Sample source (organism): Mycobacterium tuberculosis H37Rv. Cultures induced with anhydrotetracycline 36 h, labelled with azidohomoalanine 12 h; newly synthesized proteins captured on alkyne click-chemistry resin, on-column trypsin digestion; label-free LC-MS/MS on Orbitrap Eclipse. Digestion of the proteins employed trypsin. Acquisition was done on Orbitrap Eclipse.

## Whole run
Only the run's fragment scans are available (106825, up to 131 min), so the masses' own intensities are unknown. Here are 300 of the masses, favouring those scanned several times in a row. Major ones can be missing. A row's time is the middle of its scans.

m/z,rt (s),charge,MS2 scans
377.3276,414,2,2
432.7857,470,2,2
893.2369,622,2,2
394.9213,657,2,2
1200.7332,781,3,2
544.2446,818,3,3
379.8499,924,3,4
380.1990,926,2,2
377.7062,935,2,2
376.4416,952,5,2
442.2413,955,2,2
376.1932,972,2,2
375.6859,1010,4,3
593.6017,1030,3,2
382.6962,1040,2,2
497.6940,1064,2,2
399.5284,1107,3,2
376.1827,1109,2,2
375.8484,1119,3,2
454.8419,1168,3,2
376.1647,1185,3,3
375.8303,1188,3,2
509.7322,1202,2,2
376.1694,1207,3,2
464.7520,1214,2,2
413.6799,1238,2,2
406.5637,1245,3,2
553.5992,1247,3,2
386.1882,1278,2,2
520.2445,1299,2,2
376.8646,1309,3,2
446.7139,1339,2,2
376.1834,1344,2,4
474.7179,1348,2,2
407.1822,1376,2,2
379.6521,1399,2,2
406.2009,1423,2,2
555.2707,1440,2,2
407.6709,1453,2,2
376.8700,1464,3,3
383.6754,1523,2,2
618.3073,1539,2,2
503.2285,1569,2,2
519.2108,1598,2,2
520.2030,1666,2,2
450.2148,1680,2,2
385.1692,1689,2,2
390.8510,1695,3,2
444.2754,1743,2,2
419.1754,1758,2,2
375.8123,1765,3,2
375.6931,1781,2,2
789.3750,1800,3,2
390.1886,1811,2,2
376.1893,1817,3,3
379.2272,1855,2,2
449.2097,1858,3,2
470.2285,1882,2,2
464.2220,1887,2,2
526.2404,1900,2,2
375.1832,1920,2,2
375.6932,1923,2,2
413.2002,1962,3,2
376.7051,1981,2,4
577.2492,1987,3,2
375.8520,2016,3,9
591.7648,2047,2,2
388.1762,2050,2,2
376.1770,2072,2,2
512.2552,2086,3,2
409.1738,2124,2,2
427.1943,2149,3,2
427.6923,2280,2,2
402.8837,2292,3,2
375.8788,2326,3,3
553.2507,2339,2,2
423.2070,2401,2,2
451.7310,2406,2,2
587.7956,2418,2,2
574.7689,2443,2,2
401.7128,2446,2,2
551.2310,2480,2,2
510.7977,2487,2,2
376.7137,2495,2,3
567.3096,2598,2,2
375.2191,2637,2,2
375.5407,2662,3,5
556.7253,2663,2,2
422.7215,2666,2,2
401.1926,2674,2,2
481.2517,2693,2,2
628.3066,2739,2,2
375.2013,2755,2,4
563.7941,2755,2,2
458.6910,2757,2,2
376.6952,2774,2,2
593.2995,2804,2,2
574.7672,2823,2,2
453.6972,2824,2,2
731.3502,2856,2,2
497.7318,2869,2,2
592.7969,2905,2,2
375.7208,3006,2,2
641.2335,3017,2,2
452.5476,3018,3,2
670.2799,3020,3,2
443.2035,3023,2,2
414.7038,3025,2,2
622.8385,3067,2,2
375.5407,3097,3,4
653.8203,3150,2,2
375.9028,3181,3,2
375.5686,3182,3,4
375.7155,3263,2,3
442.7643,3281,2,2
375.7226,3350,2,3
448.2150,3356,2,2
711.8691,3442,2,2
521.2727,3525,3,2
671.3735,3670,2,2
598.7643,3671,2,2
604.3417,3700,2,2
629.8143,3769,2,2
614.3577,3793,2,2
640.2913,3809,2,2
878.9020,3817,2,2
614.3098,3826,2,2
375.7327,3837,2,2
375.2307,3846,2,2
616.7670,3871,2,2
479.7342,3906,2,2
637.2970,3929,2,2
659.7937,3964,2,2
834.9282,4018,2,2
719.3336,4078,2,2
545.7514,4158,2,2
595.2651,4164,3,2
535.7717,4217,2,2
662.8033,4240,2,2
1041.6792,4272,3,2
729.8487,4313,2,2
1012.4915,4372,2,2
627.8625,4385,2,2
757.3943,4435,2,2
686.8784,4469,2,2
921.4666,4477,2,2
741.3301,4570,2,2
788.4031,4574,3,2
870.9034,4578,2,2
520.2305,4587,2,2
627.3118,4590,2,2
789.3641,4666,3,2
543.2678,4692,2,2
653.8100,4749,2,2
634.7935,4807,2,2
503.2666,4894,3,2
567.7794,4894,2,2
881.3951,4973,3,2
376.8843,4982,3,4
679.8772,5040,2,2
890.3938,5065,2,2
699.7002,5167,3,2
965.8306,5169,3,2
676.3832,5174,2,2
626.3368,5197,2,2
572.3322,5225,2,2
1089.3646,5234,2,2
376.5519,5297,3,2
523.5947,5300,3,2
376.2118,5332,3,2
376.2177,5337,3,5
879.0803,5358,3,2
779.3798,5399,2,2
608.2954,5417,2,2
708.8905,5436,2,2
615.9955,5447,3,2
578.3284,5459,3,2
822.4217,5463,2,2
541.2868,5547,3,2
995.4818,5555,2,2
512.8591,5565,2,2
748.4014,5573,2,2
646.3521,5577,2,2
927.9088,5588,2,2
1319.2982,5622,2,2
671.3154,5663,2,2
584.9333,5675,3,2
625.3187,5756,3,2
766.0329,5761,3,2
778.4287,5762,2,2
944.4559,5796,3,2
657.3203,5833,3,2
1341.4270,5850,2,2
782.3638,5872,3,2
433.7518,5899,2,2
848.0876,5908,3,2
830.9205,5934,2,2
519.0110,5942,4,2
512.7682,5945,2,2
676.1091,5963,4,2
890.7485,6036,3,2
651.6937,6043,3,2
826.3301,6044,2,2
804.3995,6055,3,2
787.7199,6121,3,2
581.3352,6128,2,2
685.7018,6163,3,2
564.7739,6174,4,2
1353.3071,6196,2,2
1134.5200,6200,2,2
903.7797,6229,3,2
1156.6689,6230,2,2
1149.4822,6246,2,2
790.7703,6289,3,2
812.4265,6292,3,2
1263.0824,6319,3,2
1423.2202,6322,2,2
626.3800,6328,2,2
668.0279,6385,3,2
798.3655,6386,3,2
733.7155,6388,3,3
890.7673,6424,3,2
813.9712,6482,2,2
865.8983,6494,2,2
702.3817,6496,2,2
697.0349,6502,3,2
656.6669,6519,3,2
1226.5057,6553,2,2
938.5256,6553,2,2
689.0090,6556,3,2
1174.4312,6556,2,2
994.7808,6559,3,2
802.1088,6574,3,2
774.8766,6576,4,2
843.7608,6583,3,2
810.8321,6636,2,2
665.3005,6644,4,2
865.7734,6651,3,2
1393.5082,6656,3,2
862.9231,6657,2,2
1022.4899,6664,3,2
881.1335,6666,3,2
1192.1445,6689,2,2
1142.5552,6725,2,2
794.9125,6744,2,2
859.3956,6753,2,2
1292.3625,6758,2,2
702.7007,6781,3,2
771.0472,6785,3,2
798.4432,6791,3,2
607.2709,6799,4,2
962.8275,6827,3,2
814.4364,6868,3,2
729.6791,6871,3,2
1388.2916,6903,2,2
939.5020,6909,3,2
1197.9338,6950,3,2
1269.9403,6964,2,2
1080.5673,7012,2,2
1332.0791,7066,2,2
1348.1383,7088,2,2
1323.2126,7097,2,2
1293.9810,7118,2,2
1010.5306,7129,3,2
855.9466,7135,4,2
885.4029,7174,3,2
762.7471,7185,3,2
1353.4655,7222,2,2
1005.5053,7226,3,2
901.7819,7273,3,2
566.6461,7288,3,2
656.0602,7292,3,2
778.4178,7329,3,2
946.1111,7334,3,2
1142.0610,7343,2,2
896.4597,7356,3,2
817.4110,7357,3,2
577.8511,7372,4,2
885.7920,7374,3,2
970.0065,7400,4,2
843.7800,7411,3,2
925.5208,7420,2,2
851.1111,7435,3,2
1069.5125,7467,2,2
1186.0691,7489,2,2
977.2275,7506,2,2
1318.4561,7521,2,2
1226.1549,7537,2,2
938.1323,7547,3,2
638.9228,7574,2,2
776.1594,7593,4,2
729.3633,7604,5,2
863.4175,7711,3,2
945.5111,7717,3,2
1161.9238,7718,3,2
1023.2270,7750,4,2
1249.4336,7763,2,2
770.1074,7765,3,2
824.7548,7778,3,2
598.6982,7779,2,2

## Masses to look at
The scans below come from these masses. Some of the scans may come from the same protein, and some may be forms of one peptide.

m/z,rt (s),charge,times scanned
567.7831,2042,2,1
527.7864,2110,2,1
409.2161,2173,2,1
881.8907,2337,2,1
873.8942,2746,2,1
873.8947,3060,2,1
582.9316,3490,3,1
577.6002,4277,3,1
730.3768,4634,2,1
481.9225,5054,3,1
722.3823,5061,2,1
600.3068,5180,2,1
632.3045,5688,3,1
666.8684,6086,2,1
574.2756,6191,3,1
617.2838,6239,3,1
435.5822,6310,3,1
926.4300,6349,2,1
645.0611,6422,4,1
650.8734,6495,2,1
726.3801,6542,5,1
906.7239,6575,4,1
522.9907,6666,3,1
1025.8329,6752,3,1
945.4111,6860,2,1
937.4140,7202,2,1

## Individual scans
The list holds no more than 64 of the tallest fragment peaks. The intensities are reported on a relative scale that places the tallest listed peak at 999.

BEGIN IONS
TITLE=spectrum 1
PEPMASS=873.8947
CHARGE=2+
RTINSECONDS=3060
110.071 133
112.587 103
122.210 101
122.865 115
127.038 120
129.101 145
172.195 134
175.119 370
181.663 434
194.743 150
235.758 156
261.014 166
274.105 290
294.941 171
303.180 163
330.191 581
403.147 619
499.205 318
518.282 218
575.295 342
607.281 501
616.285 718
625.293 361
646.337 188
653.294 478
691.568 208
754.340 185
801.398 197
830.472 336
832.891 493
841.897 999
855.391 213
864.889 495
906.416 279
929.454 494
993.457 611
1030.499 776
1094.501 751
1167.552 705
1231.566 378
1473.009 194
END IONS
Annotated peaks: 110.071 -> H immonium | 175.119 -> y1 | 274.105 -> b3 | 403.147 -> b4 | 518.282 -> y4 | 575.295 -> y5 | 607.281 -> y11-H2O++ | 616.285 -> y11++ | 625.293 -> a6 | 646.337 -> y6 | 653.294 -> b6 | 754.340 -> b7 | 841.897 -> parent-CH4SO++ | 864.889 -> parent-H2O++ | 906.416 -> y8 | 929.454 -> y9-CH4SO | 993.457 -> y9 | 1030.499 -> y10-CH4SO | 1094.501 -> y10 | 1231.566 -> y11
Proposed sequence: TGDEIHTSMEAGPM[Oxidation]VR
Confidence: near certain, 99%
Protein: Malate synthase G (glcB, P9WK17)

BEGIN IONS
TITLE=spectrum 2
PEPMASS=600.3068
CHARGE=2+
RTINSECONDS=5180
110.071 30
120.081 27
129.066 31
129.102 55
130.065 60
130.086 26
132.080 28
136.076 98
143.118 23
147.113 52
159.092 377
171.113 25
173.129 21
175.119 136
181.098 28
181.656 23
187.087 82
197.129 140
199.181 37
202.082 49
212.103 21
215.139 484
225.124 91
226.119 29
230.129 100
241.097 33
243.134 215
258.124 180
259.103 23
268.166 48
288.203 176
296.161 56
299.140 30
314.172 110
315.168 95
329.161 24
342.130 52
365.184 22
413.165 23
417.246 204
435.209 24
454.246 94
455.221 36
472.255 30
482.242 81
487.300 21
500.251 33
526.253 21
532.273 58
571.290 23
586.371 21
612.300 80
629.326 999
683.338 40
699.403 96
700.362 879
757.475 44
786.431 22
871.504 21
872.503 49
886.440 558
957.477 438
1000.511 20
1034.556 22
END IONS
Annotated peaks: 159.092 -> W immonium | 175.119 -> y1 | 215.139 -> a2 | 225.124 -> b2-H2O | 230.129 -> internal-AW-CO | 243.134 -> b2 | 258.124 -> internal-AW | 288.203 -> y2 | 296.161 -> b3-H2O | 314.172 -> b3 | 315.168 -> y5++ | 329.161 -> internal-AWA | 342.130 -> internal-PDE | 413.165 -> internal-APDE | 417.246 -> y3 | 435.209 -> y7-NH3++ | 472.255 -> a4 | 482.242 -> b4-H2O | 500.251 -> b4 | 532.273 -> y4 | 571.290 -> b5 | 612.300 -> y5-NH3 | 629.326 -> y5 | 683.338 -> y6-NH3 | 700.362 -> y6 | 886.440 -> y7 | 957.477 -> y8
Proposed sequence: ELAWAPDEIR
Confidence: near certain, 99%
Protein: Malate synthase G (glcB, P9WK17)

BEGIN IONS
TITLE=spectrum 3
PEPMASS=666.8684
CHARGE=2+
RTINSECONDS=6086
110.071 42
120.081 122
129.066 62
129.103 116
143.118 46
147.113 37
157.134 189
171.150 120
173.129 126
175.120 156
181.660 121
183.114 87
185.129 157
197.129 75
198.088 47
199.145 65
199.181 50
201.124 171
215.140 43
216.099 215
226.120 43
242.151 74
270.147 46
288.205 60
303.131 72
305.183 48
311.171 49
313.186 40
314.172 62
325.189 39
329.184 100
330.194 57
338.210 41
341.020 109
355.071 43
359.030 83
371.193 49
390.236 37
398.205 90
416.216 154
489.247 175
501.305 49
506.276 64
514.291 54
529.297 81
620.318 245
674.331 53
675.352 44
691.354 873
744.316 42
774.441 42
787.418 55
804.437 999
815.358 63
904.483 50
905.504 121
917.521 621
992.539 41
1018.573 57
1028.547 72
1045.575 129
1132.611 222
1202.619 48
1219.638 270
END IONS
Annotated peaks: 157.134 -> internal-LA-CO | 173.129 -> a2 | 175.120 -> y1 | 183.114 -> b2-H2O | 185.129 -> internal-LA | 198.088 -> internal-SQ-H2O | 201.124 -> b2 | 216.099 -> internal-SQ | 242.151 -> internal-QL | 270.147 -> b3-H2O | 288.205 -> y2 | 303.131 -> internal-SSQ | 311.171 -> internal-SQL-H2O | 329.184 -> internal-SQL | 398.205 -> b4-H2O | 416.216 -> b4 | 489.247 -> y3-NH3 | 501.305 -> a5 | 506.276 -> y3 | 529.297 -> b5 | 620.318 -> y4 | 674.331 -> y5-NH3 | 691.354 -> y5 | 787.418 -> y6-NH3 | 804.437 -> y6 | 917.521 -> y7 | 1028.547 -> y8-NH3 | 1045.575 -> y8 | 1132.611 -> y9 | 1202.619 -> y10-NH3 | 1219.638 -> y10
Proposed sequence: ISSQLLANW[Dioxidation]LR
Confidence: very likely, 90%
Protein: Malate synthase G (glcB, P9WK17)

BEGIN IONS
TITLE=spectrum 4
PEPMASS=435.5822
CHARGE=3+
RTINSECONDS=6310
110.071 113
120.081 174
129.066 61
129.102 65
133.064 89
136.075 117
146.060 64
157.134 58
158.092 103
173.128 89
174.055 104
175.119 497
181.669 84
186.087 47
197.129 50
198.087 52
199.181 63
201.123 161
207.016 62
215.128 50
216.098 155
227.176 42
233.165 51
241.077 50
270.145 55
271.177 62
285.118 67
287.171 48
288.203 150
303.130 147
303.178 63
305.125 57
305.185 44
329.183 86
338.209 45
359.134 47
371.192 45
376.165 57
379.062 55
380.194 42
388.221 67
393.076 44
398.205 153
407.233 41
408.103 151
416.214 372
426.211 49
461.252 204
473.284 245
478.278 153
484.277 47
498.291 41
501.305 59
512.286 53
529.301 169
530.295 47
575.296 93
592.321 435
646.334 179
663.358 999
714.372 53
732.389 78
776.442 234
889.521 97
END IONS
Against scan 3, the neutral mass is about 28.00 Da lighter. Recurring here: that scan's b2, b4, b5, y1 and y2. Moved by the same mass: that scan's y3 to 478.278, y4 to 592.321, y5 to 663.358, y6 to 776.442, y7 to 889.521.
Annotated peaks: 158.092 -> y1-NH3 | 173.128 -> a2 | 175.119 -> y1 | 186.087 -> internal-AN | 198.087 -> internal-SQ-H2O | 199.181 -> internal-LL-CO | 201.123 -> b2 | 216.098 -> internal-SQ | 227.176 -> internal-LL | 270.145 -> b3-H2O | 271.177 -> y2-NH3 | 285.118 -> internal-SSQ-H2O | 288.203 -> y2 | 303.130 -> internal-SSQ | 305.125 -> internal-NW[Trp->Kynurenin] | 329.183 -> internal-SQL | 376.165 -> internal-ANW[Trp->Kynurenin] | 388.221 -> a4 | 398.205 -> b4-H2O | 416.214 -> b4 | 461.252 -> y3-NH3 | 478.278 -> y3 | 501.305 -> a5 | 529.301 -> b5 | 575.296 -> y4-NH3 | 592.321 -> y4 | 646.334 -> y5-NH3 | 663.358 -> y5 | 776.442 -> y6 | 889.521 -> y7
Proposed sequence: ISSQLLANW[Trp->Kynurenin]LR
Confidence: very likely, 90%
Protein: Malate synthase G (glcB, P9WK17)

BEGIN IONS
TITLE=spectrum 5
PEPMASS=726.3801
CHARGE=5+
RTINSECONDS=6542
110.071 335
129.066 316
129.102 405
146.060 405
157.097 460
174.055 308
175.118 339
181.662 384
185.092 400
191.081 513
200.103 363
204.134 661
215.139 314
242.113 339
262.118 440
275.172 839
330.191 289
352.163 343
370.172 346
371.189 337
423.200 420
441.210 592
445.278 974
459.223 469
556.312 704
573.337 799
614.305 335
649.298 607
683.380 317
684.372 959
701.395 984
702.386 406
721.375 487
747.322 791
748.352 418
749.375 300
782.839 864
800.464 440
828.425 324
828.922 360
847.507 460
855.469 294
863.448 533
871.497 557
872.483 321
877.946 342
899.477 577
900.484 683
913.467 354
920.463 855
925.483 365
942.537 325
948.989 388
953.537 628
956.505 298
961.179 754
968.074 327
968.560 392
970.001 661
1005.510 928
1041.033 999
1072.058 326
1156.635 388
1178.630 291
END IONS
Annotated peaks: 110.071 -> H immonium | 129.066 -> b2 | 129.102 -> y1-H2O | 200.103 -> b3 | 204.134 -> y2 | 275.172 -> y3 | 370.172 -> b5-H2O | 441.210 -> b6-H2O | 445.278 -> y5 | 459.223 -> b6 | 556.312 -> y6-NH3 | 573.337 -> y6 | 649.298 -> b7 | 683.380 -> y14-H2O++ | 684.372 -> y7-NH3 | 701.395 -> y7 | 800.464 -> y8 | 871.497 -> y9 | 899.477 -> y26+++ | 942.537 -> y10 | 1156.635 -> y12 | 1178.630 -> y22++
Proposed sequence: AGASTAW[Trp->Kynurenin]VPSPTAATLHALHYHQVDVAAVQQGLAGK
Confidence: toss-up, 40%
Other candidates: another sequence or form, toss-up, 60%
Protein: Malate synthase G (glcB, P9WK17), if the peptide is right

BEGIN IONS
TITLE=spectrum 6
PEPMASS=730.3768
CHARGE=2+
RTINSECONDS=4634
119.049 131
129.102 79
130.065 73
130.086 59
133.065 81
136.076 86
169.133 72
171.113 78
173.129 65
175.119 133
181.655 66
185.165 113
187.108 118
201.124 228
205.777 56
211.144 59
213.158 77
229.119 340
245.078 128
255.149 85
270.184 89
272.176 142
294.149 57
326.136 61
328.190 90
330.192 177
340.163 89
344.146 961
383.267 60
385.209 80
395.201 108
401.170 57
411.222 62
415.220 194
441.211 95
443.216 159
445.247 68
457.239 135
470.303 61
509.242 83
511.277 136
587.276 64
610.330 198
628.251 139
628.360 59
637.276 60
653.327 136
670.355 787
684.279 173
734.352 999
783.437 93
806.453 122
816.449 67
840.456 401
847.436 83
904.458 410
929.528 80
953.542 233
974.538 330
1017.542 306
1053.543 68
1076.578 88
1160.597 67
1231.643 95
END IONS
Annotated peaks: 129.102 -> y1-H2O | 130.086 -> y1-NH3 | 171.113 -> internal-LG | 185.165 -> internal-VL-CO | 201.124 -> a2 | 211.144 -> internal-LP | 213.158 -> internal-VL | 229.119 -> b2 | 245.078 -> internal-ED | 270.184 -> internal-VLG | 294.149 -> y2 | 326.136 -> b3-H2O | 328.190 -> internal-DVL | 340.163 -> internal-PQN | 344.146 -> b3 | 383.267 -> internal-VLGL | 385.209 -> internal-DVLG | 395.201 -> y3 | 415.220 -> y7-H2O++ | 441.211 -> internal-PQNT | 443.216 -> b4 | 509.242 -> y4 | 670.355 -> y6-CH4SO | 734.352 -> y6 | 783.437 -> y7-CH4SO | 840.456 -> y8-CH4SO | 847.436 -> y7 | 904.458 -> y8 | 953.542 -> y9-CH4SO | 1017.542 -> y9 | 1231.643 -> y11
Proposed sequence: VEDVLGLPQNTM[Oxidation]K
Confidence: near certain, 99%
Protein: Malate synthase G (glcB, P9WK17)

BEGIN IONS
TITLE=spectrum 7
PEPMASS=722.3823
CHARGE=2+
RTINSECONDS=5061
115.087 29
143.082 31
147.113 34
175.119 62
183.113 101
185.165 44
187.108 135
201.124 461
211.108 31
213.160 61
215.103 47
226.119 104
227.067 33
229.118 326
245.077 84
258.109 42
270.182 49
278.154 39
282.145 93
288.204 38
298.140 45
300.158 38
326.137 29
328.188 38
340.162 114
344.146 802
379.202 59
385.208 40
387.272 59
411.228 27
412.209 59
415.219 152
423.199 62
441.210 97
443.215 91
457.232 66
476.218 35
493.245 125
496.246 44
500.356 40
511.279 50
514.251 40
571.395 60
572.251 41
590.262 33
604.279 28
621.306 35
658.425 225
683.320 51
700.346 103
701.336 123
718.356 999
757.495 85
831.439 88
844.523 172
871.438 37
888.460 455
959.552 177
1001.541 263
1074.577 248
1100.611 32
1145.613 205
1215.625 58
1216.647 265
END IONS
Compared with scan 6, this peptide measures about 15.99 Da lighter. Recurring here: that scan's b2, b3 and b4. Moved by the same mass: that scan's y2 to 278.154, y3 to 379.202, y4 to 493.245, y6 to 718.356, y7 to 831.439.
Annotated peaks: 147.113 -> y1 | 185.165 -> internal-VL-CO | 187.108 -> internal-DV-CO | 201.124 -> a2 | 211.108 -> b2-H2O | 213.160 -> internal-VL | 215.103 -> internal-DV | 226.119 -> internal-PQ | 227.067 -> internal-ED-H2O | 229.118 -> b2 | 245.077 -> internal-ED | 270.182 -> internal-VLG | 278.154 -> y2 | 326.137 -> b3-H2O | 328.188 -> internal-DVL | 340.162 -> internal-PQN | 344.146 -> b3 | 379.202 -> y3 | 385.208 -> internal-DVLG | 415.219 -> a4 | 441.210 -> internal-PQNT | 443.215 -> b4 | 457.232 -> internal-EDVL | 476.218 -> y4-NH3 | 493.245 -> y4 | 572.251 -> internal-PQNTM | 604.279 -> y5-NH3 | 621.306 -> y5 | 700.346 -> y6-H2O | 701.336 -> y6-NH3 | 718.356 -> y6 | 831.439 -> y7 | 871.438 -> y8-NH3 | 888.460 -> y8 | 1001.541 -> y9 | 1100.611 -> y10
Proposed sequence: VEDVLGLPQNTMK
Confidence: near certain, 99%
Protein: Malate synthase G (glcB, P9WK17)

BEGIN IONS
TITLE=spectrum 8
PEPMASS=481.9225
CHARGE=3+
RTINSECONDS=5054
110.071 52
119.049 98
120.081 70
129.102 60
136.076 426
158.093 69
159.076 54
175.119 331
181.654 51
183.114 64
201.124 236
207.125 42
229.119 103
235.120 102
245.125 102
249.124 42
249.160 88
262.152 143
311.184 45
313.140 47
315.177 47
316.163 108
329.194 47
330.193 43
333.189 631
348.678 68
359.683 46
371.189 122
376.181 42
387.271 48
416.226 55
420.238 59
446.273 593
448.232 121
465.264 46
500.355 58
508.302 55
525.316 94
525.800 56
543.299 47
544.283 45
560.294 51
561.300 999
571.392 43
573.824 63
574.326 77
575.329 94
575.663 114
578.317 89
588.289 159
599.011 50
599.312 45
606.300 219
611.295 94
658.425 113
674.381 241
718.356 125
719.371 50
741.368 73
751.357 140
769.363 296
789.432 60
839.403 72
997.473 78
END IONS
Annotated peaks: 110.071 -> H immonium | 136.076 -> Y immonium | 158.093 -> y1-NH3 | 159.076 -> b2 | 175.119 -> y1 | 201.124 -> internal-LD-CO | 207.125 -> internal-PH-CO | 229.119 -> internal-LD | 235.120 -> internal-PH | 245.125 -> y2-NH3 | 262.152 -> y2 | 315.177 -> y3-H2O | 316.163 -> y3-NH3 | 333.189 -> y3 | 376.181 -> b8-H2O++ | 446.273 -> y4 | 448.232 -> internal-PHGGV | 561.300 -> y5 | 588.289 -> b7-H2O | 606.300 -> b7 | 611.295 -> internal-PHGGVY | 674.381 -> y6 | 741.368 -> a8 | 751.357 -> b8-H2O | 769.363 -> b8 | 997.473 -> b10
Proposed sequence: GTPHGGVYLDIASR as its M+1 isotope
Confidence: very likely, 90%
Protein: Probable succinate dehydrogenase [iron-sulfur subunit] (Succinic dehydrogenase) (Rv0248c, O53670)

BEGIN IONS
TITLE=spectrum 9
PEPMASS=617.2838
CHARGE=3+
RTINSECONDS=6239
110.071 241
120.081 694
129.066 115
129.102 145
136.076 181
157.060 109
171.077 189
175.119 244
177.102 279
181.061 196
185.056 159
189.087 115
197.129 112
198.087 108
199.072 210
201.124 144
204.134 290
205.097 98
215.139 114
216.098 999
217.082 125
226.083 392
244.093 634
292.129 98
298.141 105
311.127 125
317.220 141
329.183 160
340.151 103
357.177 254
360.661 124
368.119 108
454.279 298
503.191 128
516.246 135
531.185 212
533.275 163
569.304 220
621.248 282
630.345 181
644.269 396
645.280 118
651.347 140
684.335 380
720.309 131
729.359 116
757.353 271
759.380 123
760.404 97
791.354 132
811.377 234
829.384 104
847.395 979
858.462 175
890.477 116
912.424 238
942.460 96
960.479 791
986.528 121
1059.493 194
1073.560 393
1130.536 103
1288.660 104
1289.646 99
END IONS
Annotated peaks: 110.071 -> H immonium | 120.081 -> F immonium | 175.119 -> y1 | 311.127 -> b6++ | 360.661 -> b7++ | 621.248 -> b6 | 651.347 -> y5 | 720.309 -> b7 | 791.354 -> b8 | 811.377 -> y6 | 912.424 -> y7 | 1059.493 -> y8 | 1130.536 -> y9
Proposed sequence: M[Oxidation]HGPAE[Dehydrated]VAFTC[Carbamidomethyl]ELFSR
Confidence: long shot, 35%
Other candidates: another sequence or form, likely, 65%
Protein: Malate synthase G (glcB, P9WK17), if the peptide is right

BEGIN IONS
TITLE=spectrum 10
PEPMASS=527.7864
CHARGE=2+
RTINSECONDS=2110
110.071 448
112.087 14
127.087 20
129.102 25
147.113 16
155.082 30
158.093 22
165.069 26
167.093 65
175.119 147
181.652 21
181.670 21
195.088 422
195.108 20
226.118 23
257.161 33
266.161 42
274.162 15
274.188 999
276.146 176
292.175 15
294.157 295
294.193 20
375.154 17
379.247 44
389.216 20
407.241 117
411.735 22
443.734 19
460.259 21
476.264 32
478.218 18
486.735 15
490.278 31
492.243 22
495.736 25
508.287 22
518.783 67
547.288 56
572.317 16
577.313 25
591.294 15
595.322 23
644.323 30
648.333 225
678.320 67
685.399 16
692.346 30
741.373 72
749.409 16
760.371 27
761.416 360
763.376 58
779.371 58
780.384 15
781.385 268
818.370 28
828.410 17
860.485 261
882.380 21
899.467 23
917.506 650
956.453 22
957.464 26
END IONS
Annotated peaks: 110.071 -> H immonium | 112.087 -> R-NH3 immonium | 158.093 -> y1-NH3 | 167.093 -> a2 | 175.119 -> y1 | 195.088 -> b2 | 257.161 -> y2-NH3 | 266.161 -> a3 | 274.188 -> y2 | 276.146 -> b3-H2O | 294.157 -> b3 | 375.154 -> internal-TSAD | 379.247 -> a4 | 389.216 -> y3 | 407.241 -> b4 | 490.278 -> b5-H2O | 508.287 -> b5 | 518.783 -> parent-H2O++ | 547.288 -> y5 | 577.313 -> b6-H2O | 595.322 -> b6 | 648.333 -> y6 | 761.416 -> y7 | 763.376 -> b8-H2O | 781.385 -> b8 | 860.485 -> y8 | 917.506 -> y9
Proposed sequence: HGVITSADVR
Confidence: near certain, 99%
Protein: Malate synthase G (glcB, P9WK17)

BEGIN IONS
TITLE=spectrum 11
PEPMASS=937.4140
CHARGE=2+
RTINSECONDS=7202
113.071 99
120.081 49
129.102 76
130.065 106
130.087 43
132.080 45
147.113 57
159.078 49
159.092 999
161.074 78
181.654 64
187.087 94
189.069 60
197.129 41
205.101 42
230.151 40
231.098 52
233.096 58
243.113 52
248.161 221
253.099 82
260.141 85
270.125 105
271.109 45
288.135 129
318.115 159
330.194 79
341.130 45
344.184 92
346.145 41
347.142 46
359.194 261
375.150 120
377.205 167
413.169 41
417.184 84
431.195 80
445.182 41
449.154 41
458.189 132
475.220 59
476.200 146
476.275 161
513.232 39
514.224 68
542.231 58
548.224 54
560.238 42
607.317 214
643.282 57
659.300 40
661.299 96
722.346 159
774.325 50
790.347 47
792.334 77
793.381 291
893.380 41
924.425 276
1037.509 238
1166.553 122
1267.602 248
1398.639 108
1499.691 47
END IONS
Annotated peaks: 129.102 -> y1-H2O | 130.087 -> y1-NH3 | 147.113 -> y1 | 159.092 -> W immonium | 161.074 -> a2 | 189.069 -> b2 | 205.101 -> internal-TM-CO | 230.151 -> y2-H2O | 231.098 -> internal-TE | 233.096 -> internal-TM | 248.161 -> y2 | 260.141 -> internal-WT-CO | 270.125 -> internal-WT-H2O | 288.135 -> internal-WT | 318.115 -> internal-MAD | 344.184 -> internal-TEL | 346.145 -> internal-DMV | 359.194 -> y3-H2O | 375.150 -> b3 | 377.205 -> y3 | 417.184 -> internal-ADMV | 449.154 -> internal-MADM | 458.189 -> b4-H2O | 476.200 -> b4 | 476.275 -> y4 | 607.317 -> y5 | 722.346 -> y6 | 793.381 -> y7 | 924.425 -> y8 | 1037.509 -> y9 | 1166.553 -> y10 | 1267.602 -> y11 | 1398.639 -> y12 | 1499.691 -> y13
Proposed sequence: GMWTMTELMADMVETK
Confidence: near certain, 99%
Protein: Malate synthase G (glcB, P9WK17)

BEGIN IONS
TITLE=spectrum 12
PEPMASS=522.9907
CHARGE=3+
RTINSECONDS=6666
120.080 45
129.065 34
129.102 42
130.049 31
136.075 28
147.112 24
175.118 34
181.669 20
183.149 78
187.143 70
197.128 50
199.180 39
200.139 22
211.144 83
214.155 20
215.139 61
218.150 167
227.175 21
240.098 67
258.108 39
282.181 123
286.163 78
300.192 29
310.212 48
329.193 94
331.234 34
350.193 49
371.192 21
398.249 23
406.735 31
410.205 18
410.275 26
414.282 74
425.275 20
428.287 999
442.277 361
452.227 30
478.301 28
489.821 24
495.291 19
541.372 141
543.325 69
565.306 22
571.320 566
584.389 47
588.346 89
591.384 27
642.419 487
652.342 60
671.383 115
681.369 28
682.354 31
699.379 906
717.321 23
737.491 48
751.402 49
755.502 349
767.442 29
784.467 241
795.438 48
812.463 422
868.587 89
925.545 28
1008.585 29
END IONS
Annotated peaks: 129.102 -> y1-H2O | 147.112 -> y1 | 183.149 -> internal-IP-CO | 187.143 -> internal-TI-CO | 197.128 -> internal-TI-H2O | 199.180 -> internal-LL-CO | 200.139 -> y2-H2O | 211.144 -> internal-IP | 215.139 -> internal-TI | 218.150 -> y2 | 227.175 -> internal-LL | 240.098 -> internal-EQ-H2O | 258.108 -> internal-EQ | 282.181 -> internal-PLA | 286.163 -> b5++ | 329.193 -> b3 | 331.234 -> y3 | 350.193 -> b6++ | 371.192 -> internal-IEQ | 406.735 -> b7++ | 410.275 -> y4-H2O | 414.282 -> a4 | 425.275 -> internal-LTIP | 428.287 -> y4 | 442.277 -> b4 | 489.821 -> y9-H2O++ | 541.372 -> y5 | 543.325 -> a5 | 571.320 -> b5 | 642.419 -> y6 | 671.383 -> a6 | 681.369 -> b6-H2O | 682.354 -> b6-NH3 | 699.379 -> b6 | 737.491 -> y7-H2O | 755.502 -> y7 | 784.467 -> a7 | 795.438 -> b7-NH3 | 812.463 -> b7 | 868.587 -> y8 | 925.545 -> b8 | 1008.585 -> b9-H2O
Proposed sequence: RATIEQLLTIPLAK
Confidence: near certain, 99%
Protein: Malate synthase G (glcB, P9WK17)

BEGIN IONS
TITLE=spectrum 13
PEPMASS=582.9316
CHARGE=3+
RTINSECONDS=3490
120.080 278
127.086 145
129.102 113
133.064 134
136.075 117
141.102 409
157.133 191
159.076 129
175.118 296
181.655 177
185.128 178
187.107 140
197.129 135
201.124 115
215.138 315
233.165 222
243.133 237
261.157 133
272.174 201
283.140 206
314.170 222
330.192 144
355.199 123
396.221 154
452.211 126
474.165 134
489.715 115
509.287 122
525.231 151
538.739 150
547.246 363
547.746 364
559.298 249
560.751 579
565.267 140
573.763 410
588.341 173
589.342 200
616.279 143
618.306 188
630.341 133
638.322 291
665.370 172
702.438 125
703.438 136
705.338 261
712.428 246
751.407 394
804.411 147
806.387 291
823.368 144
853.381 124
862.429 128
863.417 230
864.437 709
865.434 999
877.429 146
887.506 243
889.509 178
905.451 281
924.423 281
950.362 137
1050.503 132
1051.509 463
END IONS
Annotated peaks: 159.076 -> b2 | 175.118 -> y1 | 243.133 -> y4-NH3++ | 538.739 -> y10-H2O++ | 547.746 -> y10++ | 559.298 -> y5 | 616.279 -> y11++ | 630.341 -> y6 | 823.368 -> y15++
Proposed sequence: TGDEIHTSM[Oxidation]EAGPMVR
Confidence: very likely, 90%
Protein: Malate synthase G (glcB, P9WK17)

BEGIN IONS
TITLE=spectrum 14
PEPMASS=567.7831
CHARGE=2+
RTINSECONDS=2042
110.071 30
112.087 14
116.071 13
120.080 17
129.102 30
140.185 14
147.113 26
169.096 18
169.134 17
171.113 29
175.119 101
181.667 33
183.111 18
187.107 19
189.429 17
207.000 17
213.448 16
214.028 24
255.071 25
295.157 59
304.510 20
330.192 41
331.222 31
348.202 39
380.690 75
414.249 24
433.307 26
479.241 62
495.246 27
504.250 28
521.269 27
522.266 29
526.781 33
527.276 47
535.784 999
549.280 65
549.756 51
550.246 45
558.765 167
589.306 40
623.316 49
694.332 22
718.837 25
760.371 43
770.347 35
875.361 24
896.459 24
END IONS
Annotated peaks: 112.087 -> R-NH3 immonium | 171.113 -> b2 | 175.119 -> y1 | 295.157 -> y4++ | 331.222 -> y2 | 535.784 -> parent-CH4SO++ | 589.306 -> y4
Proposed sequence: IGIM[Oxidation]DEERR
Confidence: very likely, 90%
Protein: Malate synthase G (glcB, P9WK17)

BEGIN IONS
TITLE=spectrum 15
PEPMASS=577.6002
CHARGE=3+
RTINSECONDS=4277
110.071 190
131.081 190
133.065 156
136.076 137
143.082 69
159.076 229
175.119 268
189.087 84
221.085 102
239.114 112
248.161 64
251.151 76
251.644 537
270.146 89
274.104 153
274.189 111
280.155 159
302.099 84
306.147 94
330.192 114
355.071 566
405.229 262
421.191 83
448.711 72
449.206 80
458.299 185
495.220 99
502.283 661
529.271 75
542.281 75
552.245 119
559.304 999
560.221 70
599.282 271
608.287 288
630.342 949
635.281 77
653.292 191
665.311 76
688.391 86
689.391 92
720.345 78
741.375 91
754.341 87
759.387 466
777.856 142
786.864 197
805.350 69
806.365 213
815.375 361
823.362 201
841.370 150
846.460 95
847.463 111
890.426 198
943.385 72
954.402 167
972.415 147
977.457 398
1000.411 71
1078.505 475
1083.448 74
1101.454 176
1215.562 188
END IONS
Relative to scan 13, the neutral mass is about 15.99 Da lighter. Recurring here: scan 13's b2, y1, y5 and y6. Moved by the same mass, divided by the ion's charge: scan 13's y11++ to 608.287, y15++ to 815.375.
Annotated peaks: 110.071 -> H immonium | 131.081 -> a2 | 159.076 -> b2 | 175.119 -> y1 | 189.087 -> internal-TS | 239.114 -> internal-HT | 251.151 -> internal-IH | 251.644 -> y4++ | 274.104 -> b3 | 274.189 -> y2 | 280.155 -> y5++ | 302.099 -> internal-GDE | 405.229 -> y3 | 421.191 -> b8++ | 495.220 -> internal-DEIH | 502.283 -> y4 | 542.281 -> y5-NH3 | 559.304 -> y5 | 599.282 -> y11-H2O++ | 608.287 -> y11++ | 630.342 -> y6 | 635.281 -> b6-H2O | 653.292 -> b6 | 720.345 -> y13-H2O++ | 741.375 -> y7-H2O | 754.341 -> b7 | 759.387 -> y7 | 777.856 -> y14-H2O++ | 786.864 -> y14++ | 806.365 -> y15-H2O++ | 815.375 -> y15++ | 823.362 -> b8-H2O | 841.370 -> b8 | 890.426 -> y8 | 954.402 -> b9-H2O | 972.415 -> b9 | 977.457 -> y9 | 1078.505 -> y10 | 1083.448 -> b10-H2O | 1101.454 -> b10 | 1215.562 -> y11
Proposed sequence: TGDEIHTSMEAGPMVR
Confidence: near certain, 99%
Protein: Malate synthase G (glcB, P9WK17)

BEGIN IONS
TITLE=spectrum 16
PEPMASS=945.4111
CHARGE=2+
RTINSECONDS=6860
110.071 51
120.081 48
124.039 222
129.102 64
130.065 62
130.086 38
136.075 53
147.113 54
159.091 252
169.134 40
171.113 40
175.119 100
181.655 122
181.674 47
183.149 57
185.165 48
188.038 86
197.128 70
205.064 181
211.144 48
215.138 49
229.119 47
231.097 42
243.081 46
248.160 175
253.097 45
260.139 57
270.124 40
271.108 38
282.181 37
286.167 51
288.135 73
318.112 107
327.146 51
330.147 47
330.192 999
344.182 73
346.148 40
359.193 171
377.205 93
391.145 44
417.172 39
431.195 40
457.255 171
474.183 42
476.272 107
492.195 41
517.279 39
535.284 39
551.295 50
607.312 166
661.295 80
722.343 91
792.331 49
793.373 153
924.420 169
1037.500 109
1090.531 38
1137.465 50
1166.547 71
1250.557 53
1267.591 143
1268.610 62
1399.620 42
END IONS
Compared with scan 11, the neutral mass is about 15.99 Da heavier. The peaks in common include scan 11's y4, y5, y6, y7, y8, y9, y10 and y11. Shifted by that mass: that scan's b2 to 205.064, b3 to 391.145, b4 to 492.195.
Annotated peaks: 129.102 -> y1-H2O | 130.086 -> y1-NH3 | 147.113 -> y1 | 159.091 -> W immonium | 205.064 -> b2 | 248.160 -> y2 | 318.112 -> internal-MAD | 327.146 -> b3-CH4SO | 344.182 -> internal-TEL | 359.193 -> y3-H2O | 377.205 -> y3 | 391.145 -> b3 | 431.195 -> internal-LMAD | 474.183 -> b4-H2O | 476.272 -> y4 | 492.195 -> b4 | 607.312 -> y5 | 722.343 -> y6 | 793.373 -> y7 | 924.420 -> y8 | 1037.500 -> y9 | 1166.547 -> y10 | 1250.557 -> y11-NH3 | 1267.591 -> y11
Proposed sequence: GM[Oxidation]WTMTELMADMVETK
Confidence: near certain, 99%
Protein: Malate synthase G (glcB, P9WK17)

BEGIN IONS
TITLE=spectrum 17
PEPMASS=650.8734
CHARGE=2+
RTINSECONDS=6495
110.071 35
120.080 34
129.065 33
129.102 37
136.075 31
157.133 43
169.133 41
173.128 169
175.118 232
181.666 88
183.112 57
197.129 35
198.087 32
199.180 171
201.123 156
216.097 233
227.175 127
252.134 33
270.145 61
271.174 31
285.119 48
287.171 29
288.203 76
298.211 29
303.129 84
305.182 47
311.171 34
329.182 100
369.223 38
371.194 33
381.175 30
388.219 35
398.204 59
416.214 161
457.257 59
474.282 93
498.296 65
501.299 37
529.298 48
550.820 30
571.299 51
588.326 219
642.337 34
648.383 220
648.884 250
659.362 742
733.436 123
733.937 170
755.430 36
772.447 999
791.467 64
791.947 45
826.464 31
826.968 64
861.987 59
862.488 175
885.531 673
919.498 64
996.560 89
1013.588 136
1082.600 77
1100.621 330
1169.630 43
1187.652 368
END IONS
Relative to scan 4, the neutral mass is about 3.99 Da lighter. Shared peaks include scan 4's b2, b4, b5, y1 and y2. Moved by the same mass: that scan's y3 to 474.282, y4 to 588.326, y5 to 659.362, y6 to 772.447, y7 to 885.531.
Annotated peaks: 173.128 -> a2 | 175.118 -> y1 | 183.112 -> b2-H2O | 198.087 -> internal-SQ-H2O | 199.180 -> internal-LL-CO | 201.123 -> b2 | 216.097 -> internal-SQ | 227.175 -> internal-LL | 270.145 -> b3-H2O | 271.174 -> y2-NH3 | 285.119 -> internal-SSQ-H2O | 288.203 -> y2 | 298.211 -> internal-LLA | 303.129 -> internal-SSQ | 311.171 -> internal-SQL-H2O | 329.182 -> internal-SQL | 388.219 -> a4 | 398.204 -> b4-H2O | 416.214 -> b4 | 457.257 -> y3-NH3 | 474.282 -> y3 | 529.298 -> b5 | 571.299 -> y4-NH3 | 588.326 -> y4 | 642.337 -> y5-NH3 | 659.362 -> y5 | 772.447 -> y6 | 885.531 -> y7 | 996.560 -> y8-NH3 | 1013.588 -> y8 | 1100.621 -> y9 | 1187.652 -> y10
Proposed sequence: ISSQLLANWLR
Confidence: near certain, 99%
Protein: Malate synthase G (glcB, P9WK17)

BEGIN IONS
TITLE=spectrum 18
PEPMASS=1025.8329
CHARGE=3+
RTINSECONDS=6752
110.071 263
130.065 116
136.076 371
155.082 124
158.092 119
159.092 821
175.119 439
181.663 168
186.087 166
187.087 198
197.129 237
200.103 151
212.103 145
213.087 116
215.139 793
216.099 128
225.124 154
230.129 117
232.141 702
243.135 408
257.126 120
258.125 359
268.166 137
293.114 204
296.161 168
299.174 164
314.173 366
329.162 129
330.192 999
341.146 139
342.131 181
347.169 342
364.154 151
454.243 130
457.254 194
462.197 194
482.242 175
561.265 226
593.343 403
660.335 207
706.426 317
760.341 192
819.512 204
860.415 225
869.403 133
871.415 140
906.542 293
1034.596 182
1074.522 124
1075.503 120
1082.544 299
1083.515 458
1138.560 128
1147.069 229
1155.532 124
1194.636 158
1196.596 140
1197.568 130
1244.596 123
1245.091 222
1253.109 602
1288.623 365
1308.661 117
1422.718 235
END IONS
Compared with scan 2, the neutral mass is about 1875.88 Da heavier. Shared peaks include scan 2's b2, b3 and y1. Moved by the same mass, divided by the ion's charge: scan 2's y5++ to 1253.109 (y21++ here).
Annotated peaks: 136.076 -> Y immonium | 158.092 -> y1-NH3 | 159.092 -> W immonium | 175.119 -> y1 | 213.087 -> internal-PD | 215.139 -> a2 | 216.099 -> internal-QS | 225.124 -> b2-H2O | 230.129 -> internal-AW-CO | 243.135 -> b2 | 258.125 -> internal-AW | 296.161 -> b3-H2O | 314.173 -> b3 | 329.162 -> internal-AWA | 342.131 -> internal-PDE | 482.242 -> b4-H2O | 593.343 -> y5 | 706.426 -> y6 | 819.512 -> y7 | 906.542 -> y8 | 1034.596 -> y9 | 1082.544 -> y18++ | 1138.560 -> y19-NH3++ | 1147.069 -> y19++ | 1194.636 -> y10 | 1244.596 -> y21-NH3++ | 1245.091 -> y21-NH3++ isotope | 1253.109 -> y21++ | 1288.623 -> y22++ | 1422.718 -> y12
Proposed sequence: ELAWAPDEIREEVDNNC[Carbamidomethyl]QSILGYVVR
Confidence: near certain, 99%
Protein: Malate synthase G (glcB, P9WK17)

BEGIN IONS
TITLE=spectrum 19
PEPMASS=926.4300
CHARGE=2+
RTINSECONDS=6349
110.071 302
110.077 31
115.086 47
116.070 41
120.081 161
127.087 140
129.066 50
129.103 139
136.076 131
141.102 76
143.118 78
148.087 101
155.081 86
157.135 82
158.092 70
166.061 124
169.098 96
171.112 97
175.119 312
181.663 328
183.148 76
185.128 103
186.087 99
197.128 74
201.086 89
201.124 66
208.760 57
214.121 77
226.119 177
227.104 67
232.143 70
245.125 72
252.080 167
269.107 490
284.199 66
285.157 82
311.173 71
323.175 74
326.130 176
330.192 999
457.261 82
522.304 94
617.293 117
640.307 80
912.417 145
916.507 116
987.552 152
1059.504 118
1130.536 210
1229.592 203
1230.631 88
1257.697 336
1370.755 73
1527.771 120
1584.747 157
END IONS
Annotated peaks: 110.071 -> H immonium | 120.081 -> F immonium | 158.092 -> y1-NH3 | 175.119 -> y1 | 226.119 -> internal-GPA | 245.125 -> y2-NH3 | 269.107 -> b2 | 326.130 -> b3 | 522.304 -> y4 | 912.417 -> y7 | 1059.504 -> y8 | 1130.536 -> y9 | 1229.592 -> y10
Proposed sequence: MHGPAEVAFTC[Carbamidomethyl]ELFSR
Confidence: near certain, 99%
Protein: Malate synthase G (glcB, P9WK17)

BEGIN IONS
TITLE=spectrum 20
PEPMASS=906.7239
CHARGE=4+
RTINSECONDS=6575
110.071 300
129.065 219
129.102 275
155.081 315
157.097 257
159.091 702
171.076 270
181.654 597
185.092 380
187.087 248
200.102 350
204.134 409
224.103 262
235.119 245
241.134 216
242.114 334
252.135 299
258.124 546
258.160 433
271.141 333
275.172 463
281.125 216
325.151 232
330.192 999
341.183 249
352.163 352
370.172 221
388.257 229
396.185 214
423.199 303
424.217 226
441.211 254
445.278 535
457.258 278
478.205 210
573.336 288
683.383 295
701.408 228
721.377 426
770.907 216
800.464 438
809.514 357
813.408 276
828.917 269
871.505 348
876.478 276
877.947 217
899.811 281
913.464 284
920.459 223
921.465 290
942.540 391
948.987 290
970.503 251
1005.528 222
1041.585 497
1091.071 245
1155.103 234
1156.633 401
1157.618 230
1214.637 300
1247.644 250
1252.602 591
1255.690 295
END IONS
Annotated peaks: 110.071 -> H immonium | 129.065 -> b2 | 129.102 -> y1-H2O | 159.091 -> W immonium | 200.102 -> b3 | 204.134 -> y2 | 275.172 -> y3 | 341.183 -> internal-PTAA | 370.172 -> b5-H2O | 388.257 -> y4 | 441.211 -> b6-H2O | 445.278 -> y5 | 573.336 -> y6 | 683.383 -> y14-H2O++ | 701.408 -> y7 | 800.464 -> y8 | 871.505 -> y9 | 942.540 -> y10 | 1041.585 -> y11 | 1156.633 -> y12 | 1255.690 -> y13
Proposed sequence: AGASTAWVPSPTAATLHALHYHQVDVAAVQQGLAGK
Confidence: very likely, 90%
Protein: Malate synthase G (glcB, P9WK17)

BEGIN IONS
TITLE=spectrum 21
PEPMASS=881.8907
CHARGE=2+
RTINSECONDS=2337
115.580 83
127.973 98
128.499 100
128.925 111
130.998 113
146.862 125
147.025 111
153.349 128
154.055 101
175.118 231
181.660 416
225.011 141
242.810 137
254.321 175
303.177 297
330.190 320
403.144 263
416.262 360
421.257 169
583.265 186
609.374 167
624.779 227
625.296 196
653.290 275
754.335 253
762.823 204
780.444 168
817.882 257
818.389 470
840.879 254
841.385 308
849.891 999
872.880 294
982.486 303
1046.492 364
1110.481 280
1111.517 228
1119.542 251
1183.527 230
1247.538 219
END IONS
Against scan 1, this peptide measures about 15.99 Da heavier. The peaks in common include that scan's b4, b6, b7 and y1. Shifted by that mass: scan 1's y10 to 1110.481, y11 to 1247.538.
Annotated peaks: 175.118 -> y1 | 403.144 -> b4 | 625.296 -> a6 | 653.290 -> b6 | 754.335 -> b7 | 841.385 -> b8 | 849.891 -> parent-CH4SO++ | 872.880 -> parent-H2O++ | 1046.492 -> y10-CH4SO | 1110.481 -> y10 | 1247.538 -> y11
Proposed sequence: TGDEIHTSM[Oxidation]EAGPM[Oxidation]VR
Confidence: very likely, 90%
Protein: Malate synthase G (glcB, P9WK17)

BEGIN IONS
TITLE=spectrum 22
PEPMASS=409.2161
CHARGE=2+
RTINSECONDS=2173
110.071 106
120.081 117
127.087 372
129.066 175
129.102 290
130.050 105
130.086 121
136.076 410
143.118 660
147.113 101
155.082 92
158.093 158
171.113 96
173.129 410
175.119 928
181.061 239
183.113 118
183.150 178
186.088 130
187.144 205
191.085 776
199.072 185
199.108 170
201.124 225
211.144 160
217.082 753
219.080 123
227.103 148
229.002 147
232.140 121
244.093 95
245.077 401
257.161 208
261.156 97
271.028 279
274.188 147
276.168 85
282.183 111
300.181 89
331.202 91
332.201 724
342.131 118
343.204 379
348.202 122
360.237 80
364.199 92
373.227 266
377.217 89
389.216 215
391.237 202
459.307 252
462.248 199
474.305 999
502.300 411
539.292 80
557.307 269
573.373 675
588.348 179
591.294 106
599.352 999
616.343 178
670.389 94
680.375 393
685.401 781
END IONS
Annotated peaks: 155.082 -> b2-CH4SO | 158.093 -> y1-NH3 | 175.119 -> y1 | 191.085 -> a2 | 219.080 -> b2 | 282.183 -> internal-APL | 300.181 -> y5++ | 377.217 -> parent-CH4SO++ | 389.216 -> y3 | 502.300 -> y4 | 599.352 -> y5 | 670.389 -> y6
Proposed sequence: M[Oxidation]APLVDR
Confidence: near certain, 98%
Protein: Malate synthase G (glcB, P9WK17)

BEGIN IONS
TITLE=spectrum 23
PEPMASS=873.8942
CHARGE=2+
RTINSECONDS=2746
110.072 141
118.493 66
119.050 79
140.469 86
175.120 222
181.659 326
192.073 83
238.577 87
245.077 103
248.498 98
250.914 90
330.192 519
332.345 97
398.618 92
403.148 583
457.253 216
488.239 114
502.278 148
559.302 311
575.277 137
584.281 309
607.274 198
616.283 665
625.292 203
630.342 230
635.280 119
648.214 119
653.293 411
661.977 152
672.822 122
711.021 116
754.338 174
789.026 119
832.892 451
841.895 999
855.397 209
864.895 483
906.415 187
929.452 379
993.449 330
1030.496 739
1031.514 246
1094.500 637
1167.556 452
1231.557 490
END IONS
Same neutral mass as scan 13, in a different charge state, but 12 min earlier. Recurring here: that scan's y1, y5, y6 and y11++.
Annotated peaks: 110.072 -> H immonium | 175.120 -> y1 | 245.077 -> internal-DE | 403.148 -> b4 | 502.278 -> y4 | 559.302 -> y5 | 584.281 -> y11-CH4SO++ | 607.274 -> y11-H2O++ | 616.283 -> y11++ | 625.292 -> a6 | 630.342 -> y6 | 635.280 -> b6-H2O | 653.293 -> b6 | 672.822 -> y12++ | 754.338 -> b7 | 841.895 -> parent-CH4SO++ | 864.895 -> parent-H2O++ | 906.415 -> y8 | 929.452 -> y9-CH4SO | 993.449 -> y9 | 1030.496 -> y10-CH4SO | 1094.500 -> y10 | 1167.556 -> y11-CH4SO | 1231.557 -> y11
Proposed sequence: TGDEIHTSM[Oxidation]EAGPMVR
Confidence: near certain, 99%
Protein: Malate synthase G (glcB, P9WK17)

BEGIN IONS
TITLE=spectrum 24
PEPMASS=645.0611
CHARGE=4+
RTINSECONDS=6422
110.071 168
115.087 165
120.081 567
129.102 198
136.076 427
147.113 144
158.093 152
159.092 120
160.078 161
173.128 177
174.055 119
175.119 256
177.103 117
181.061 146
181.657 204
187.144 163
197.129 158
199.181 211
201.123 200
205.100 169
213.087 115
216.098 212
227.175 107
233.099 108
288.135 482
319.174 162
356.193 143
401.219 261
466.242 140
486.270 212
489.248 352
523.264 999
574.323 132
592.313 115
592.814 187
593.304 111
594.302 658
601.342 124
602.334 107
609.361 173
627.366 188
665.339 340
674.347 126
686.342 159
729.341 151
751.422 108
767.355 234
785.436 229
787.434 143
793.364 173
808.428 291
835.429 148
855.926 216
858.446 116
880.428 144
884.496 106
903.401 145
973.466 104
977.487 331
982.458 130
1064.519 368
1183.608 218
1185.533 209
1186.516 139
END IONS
Annotated peaks: 110.071 -> H immonium | 120.081 -> F immonium | 136.076 -> Y immonium | 158.093 -> y1-NH3 | 159.092 -> W immonium | 175.119 -> y1 | 216.098 -> b2 | 319.174 -> y3 | 466.242 -> y4 | 523.264 -> y5 | 594.302 -> y6 | 665.339 -> y7 | 973.466 -> y19-H2O++ | 982.458 -> y19++
Proposed sequence: SQPWILAYEDHN[Deamidated]VDAGLAAGFSGR as its M+2 isotope
Confidence: very likely, 85%
Other candidates: another sequence or form, long shot, 15%
Protein: Malate synthase G (glcB, P9WK17)

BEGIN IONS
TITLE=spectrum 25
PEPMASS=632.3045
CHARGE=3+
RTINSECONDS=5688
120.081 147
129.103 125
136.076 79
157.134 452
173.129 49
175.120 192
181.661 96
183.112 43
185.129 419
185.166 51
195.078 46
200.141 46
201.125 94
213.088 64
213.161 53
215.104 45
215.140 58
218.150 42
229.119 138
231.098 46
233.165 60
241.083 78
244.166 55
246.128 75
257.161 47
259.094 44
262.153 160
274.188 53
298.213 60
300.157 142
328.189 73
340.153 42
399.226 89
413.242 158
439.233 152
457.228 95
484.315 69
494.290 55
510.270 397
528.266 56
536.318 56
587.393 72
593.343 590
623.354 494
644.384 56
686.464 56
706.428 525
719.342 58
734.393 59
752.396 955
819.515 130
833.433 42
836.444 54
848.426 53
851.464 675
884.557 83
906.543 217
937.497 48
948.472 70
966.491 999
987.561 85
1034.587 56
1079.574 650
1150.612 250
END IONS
Compared with scan 18, this peptide measures about 1180.59 Da lighter. The peaks in common include scan 18's y1, y5, y6, y7 and y8.
Annotated peaks: 136.076 -> Y immonium | 175.120 -> y1 | 231.098 -> a2 | 241.083 -> b2-H2O | 257.161 -> y2-NH3 | 259.094 -> b2 | 274.188 -> y2 | 340.153 -> b3-H2O | 536.318 -> y4 | 593.343 -> y5 | 706.428 -> y6 | 819.515 -> y7 | 906.543 -> y8
Proposed sequence: EEVDNNC[Carbamidomethyl]QSILGYVVR
Confidence: near certain, 99%
Protein: Malate synthase G (glcB, P9WK17)
Probable co-eluting peptide: LALDVEIATYR [z=2] - 185.129 -> b2 | 298.213 -> b3 | 413.242 -> b4 | 439.233 -> y3 | 510.270 -> y4 | 623.354 -> y5 | 752.396 -> y6 | 851.464 -> y7 | 966.491 -> y8 | 1079.574 -> y9 | 1150.612 -> y10

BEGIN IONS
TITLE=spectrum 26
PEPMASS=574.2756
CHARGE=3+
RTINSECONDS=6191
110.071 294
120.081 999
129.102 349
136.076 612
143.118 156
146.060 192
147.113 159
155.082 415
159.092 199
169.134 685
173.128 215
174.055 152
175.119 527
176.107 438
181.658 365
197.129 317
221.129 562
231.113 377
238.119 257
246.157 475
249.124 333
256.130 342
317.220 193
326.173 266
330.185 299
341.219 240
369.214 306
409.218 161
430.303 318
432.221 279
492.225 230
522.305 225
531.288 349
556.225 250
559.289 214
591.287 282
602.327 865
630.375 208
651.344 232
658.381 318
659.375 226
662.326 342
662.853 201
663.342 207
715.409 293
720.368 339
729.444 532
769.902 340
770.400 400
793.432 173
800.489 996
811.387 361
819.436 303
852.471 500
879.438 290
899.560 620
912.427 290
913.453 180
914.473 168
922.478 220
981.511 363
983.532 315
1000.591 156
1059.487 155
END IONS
Against scan 19, the neutral mass is about 131.04 Da lighter. Shared peaks include scan 19's y1, y4, y7 and y8.
Annotated peaks: 110.071 -> H immonium | 120.081 -> F immonium | 175.119 -> y1 | 326.173 -> y5++ | 409.218 -> y3 | 492.225 -> b5 | 522.305 -> y4 | 591.287 -> b6 | 651.344 -> y5 | 662.326 -> b7 | 811.387 -> y6 | 912.427 -> y7 | 1059.487 -> y8
Proposed sequence: HGPAEVAFTC[Carbamidomethyl]ELFSR
Confidence: near certain, 99%
Protein: Malate synthase G (glcB, P9WK17)

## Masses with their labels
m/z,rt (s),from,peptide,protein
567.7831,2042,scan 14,IGIM[Oxidation]DEERR,glcB
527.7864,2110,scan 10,HGVITSADVR,glcB
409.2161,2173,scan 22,M[Oxidation]APLVDR,glcB
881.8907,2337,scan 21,TGDEIHTSM[Oxidation]EAGPM[Oxidation]VR,glcB
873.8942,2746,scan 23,TGDEIHTSM[Oxidation]EAGPMVR,glcB
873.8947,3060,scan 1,TGDEIHTSMEAGPM[Oxidation]VR,glcB
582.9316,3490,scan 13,TGDEIHTSM[Oxidation]EAGPMVR,glcB
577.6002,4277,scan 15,TGDEIHTSMEAGPMVR,glcB
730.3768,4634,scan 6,VEDVLGLPQNTM[Oxidation]K,glcB
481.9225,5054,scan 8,GTPHGGVYLDIASR as its M+1 isotope,Probable succinate dehydrogenase [iron-sulfur subunit] (Succinic dehydrogenase) (O53670)
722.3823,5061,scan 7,VEDVLGLPQNTMK,glcB
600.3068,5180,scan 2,ELAWAPDEIR,glcB
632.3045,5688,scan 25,EEVDNNC[Carbamidomethyl]QSILGYVVR,glcB
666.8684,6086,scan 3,ISSQLLANW[Dioxidation]LR,glcB
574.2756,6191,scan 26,HGPAEVAFTC[Carbamidomethyl]ELFSR,glcB
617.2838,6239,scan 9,M[Oxidation]HGPAE[Dehydrated]VAFTC[Carbamidomethyl]ELFSR (only a guess),"glcB, if the peptide is right"
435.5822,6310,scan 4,ISSQLLANW[Trp->Kynurenin]LR,glcB
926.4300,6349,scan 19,MHGPAEVAFTC[Carbamidomethyl]ELFSR,glcB
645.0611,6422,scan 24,SQPWILAYEDHN[Deamidated]VDAGLAAGFSGR as its M+2 isotope,glcB
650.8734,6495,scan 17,ISSQLLANWLR,glcB
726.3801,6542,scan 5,AGASTAW[Trp->Kynurenin]VPSPTAATLHALHYHQVDVAAVQQGLAGK (only a guess),"glcB, if the peptide is right"
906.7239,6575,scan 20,AGASTAWVPSPTAATLHALHYHQVDVAAVQQGLAGK,glcB
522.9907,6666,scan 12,RATIEQLLTIPLAK,glcB
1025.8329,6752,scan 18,ELAWAPDEIREEVDNNC[Carbamidomethyl]QSILGYVVR,glcB
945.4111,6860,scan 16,GM[Oxidation]WTMTELMADMVETK,glcB
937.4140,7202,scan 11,GMWTMTELMADMVETK,glcB

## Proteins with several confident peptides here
- Scans 1, 2, 3, 4, 6, 7, 10, 11, 12, 13, 14, 15, 16, 17, 18, 19, 20, 21, 22, 23, 24, 25 and 26: 15 peptides of Malate synthase G (glcB, P9WK17). These scans cover residues 400-437, 464-479, 485-508, 514-529, 535-570, 572-611, 639-659 and 665-671 of its 741 residues. Scans 5 and 9 may belong here too.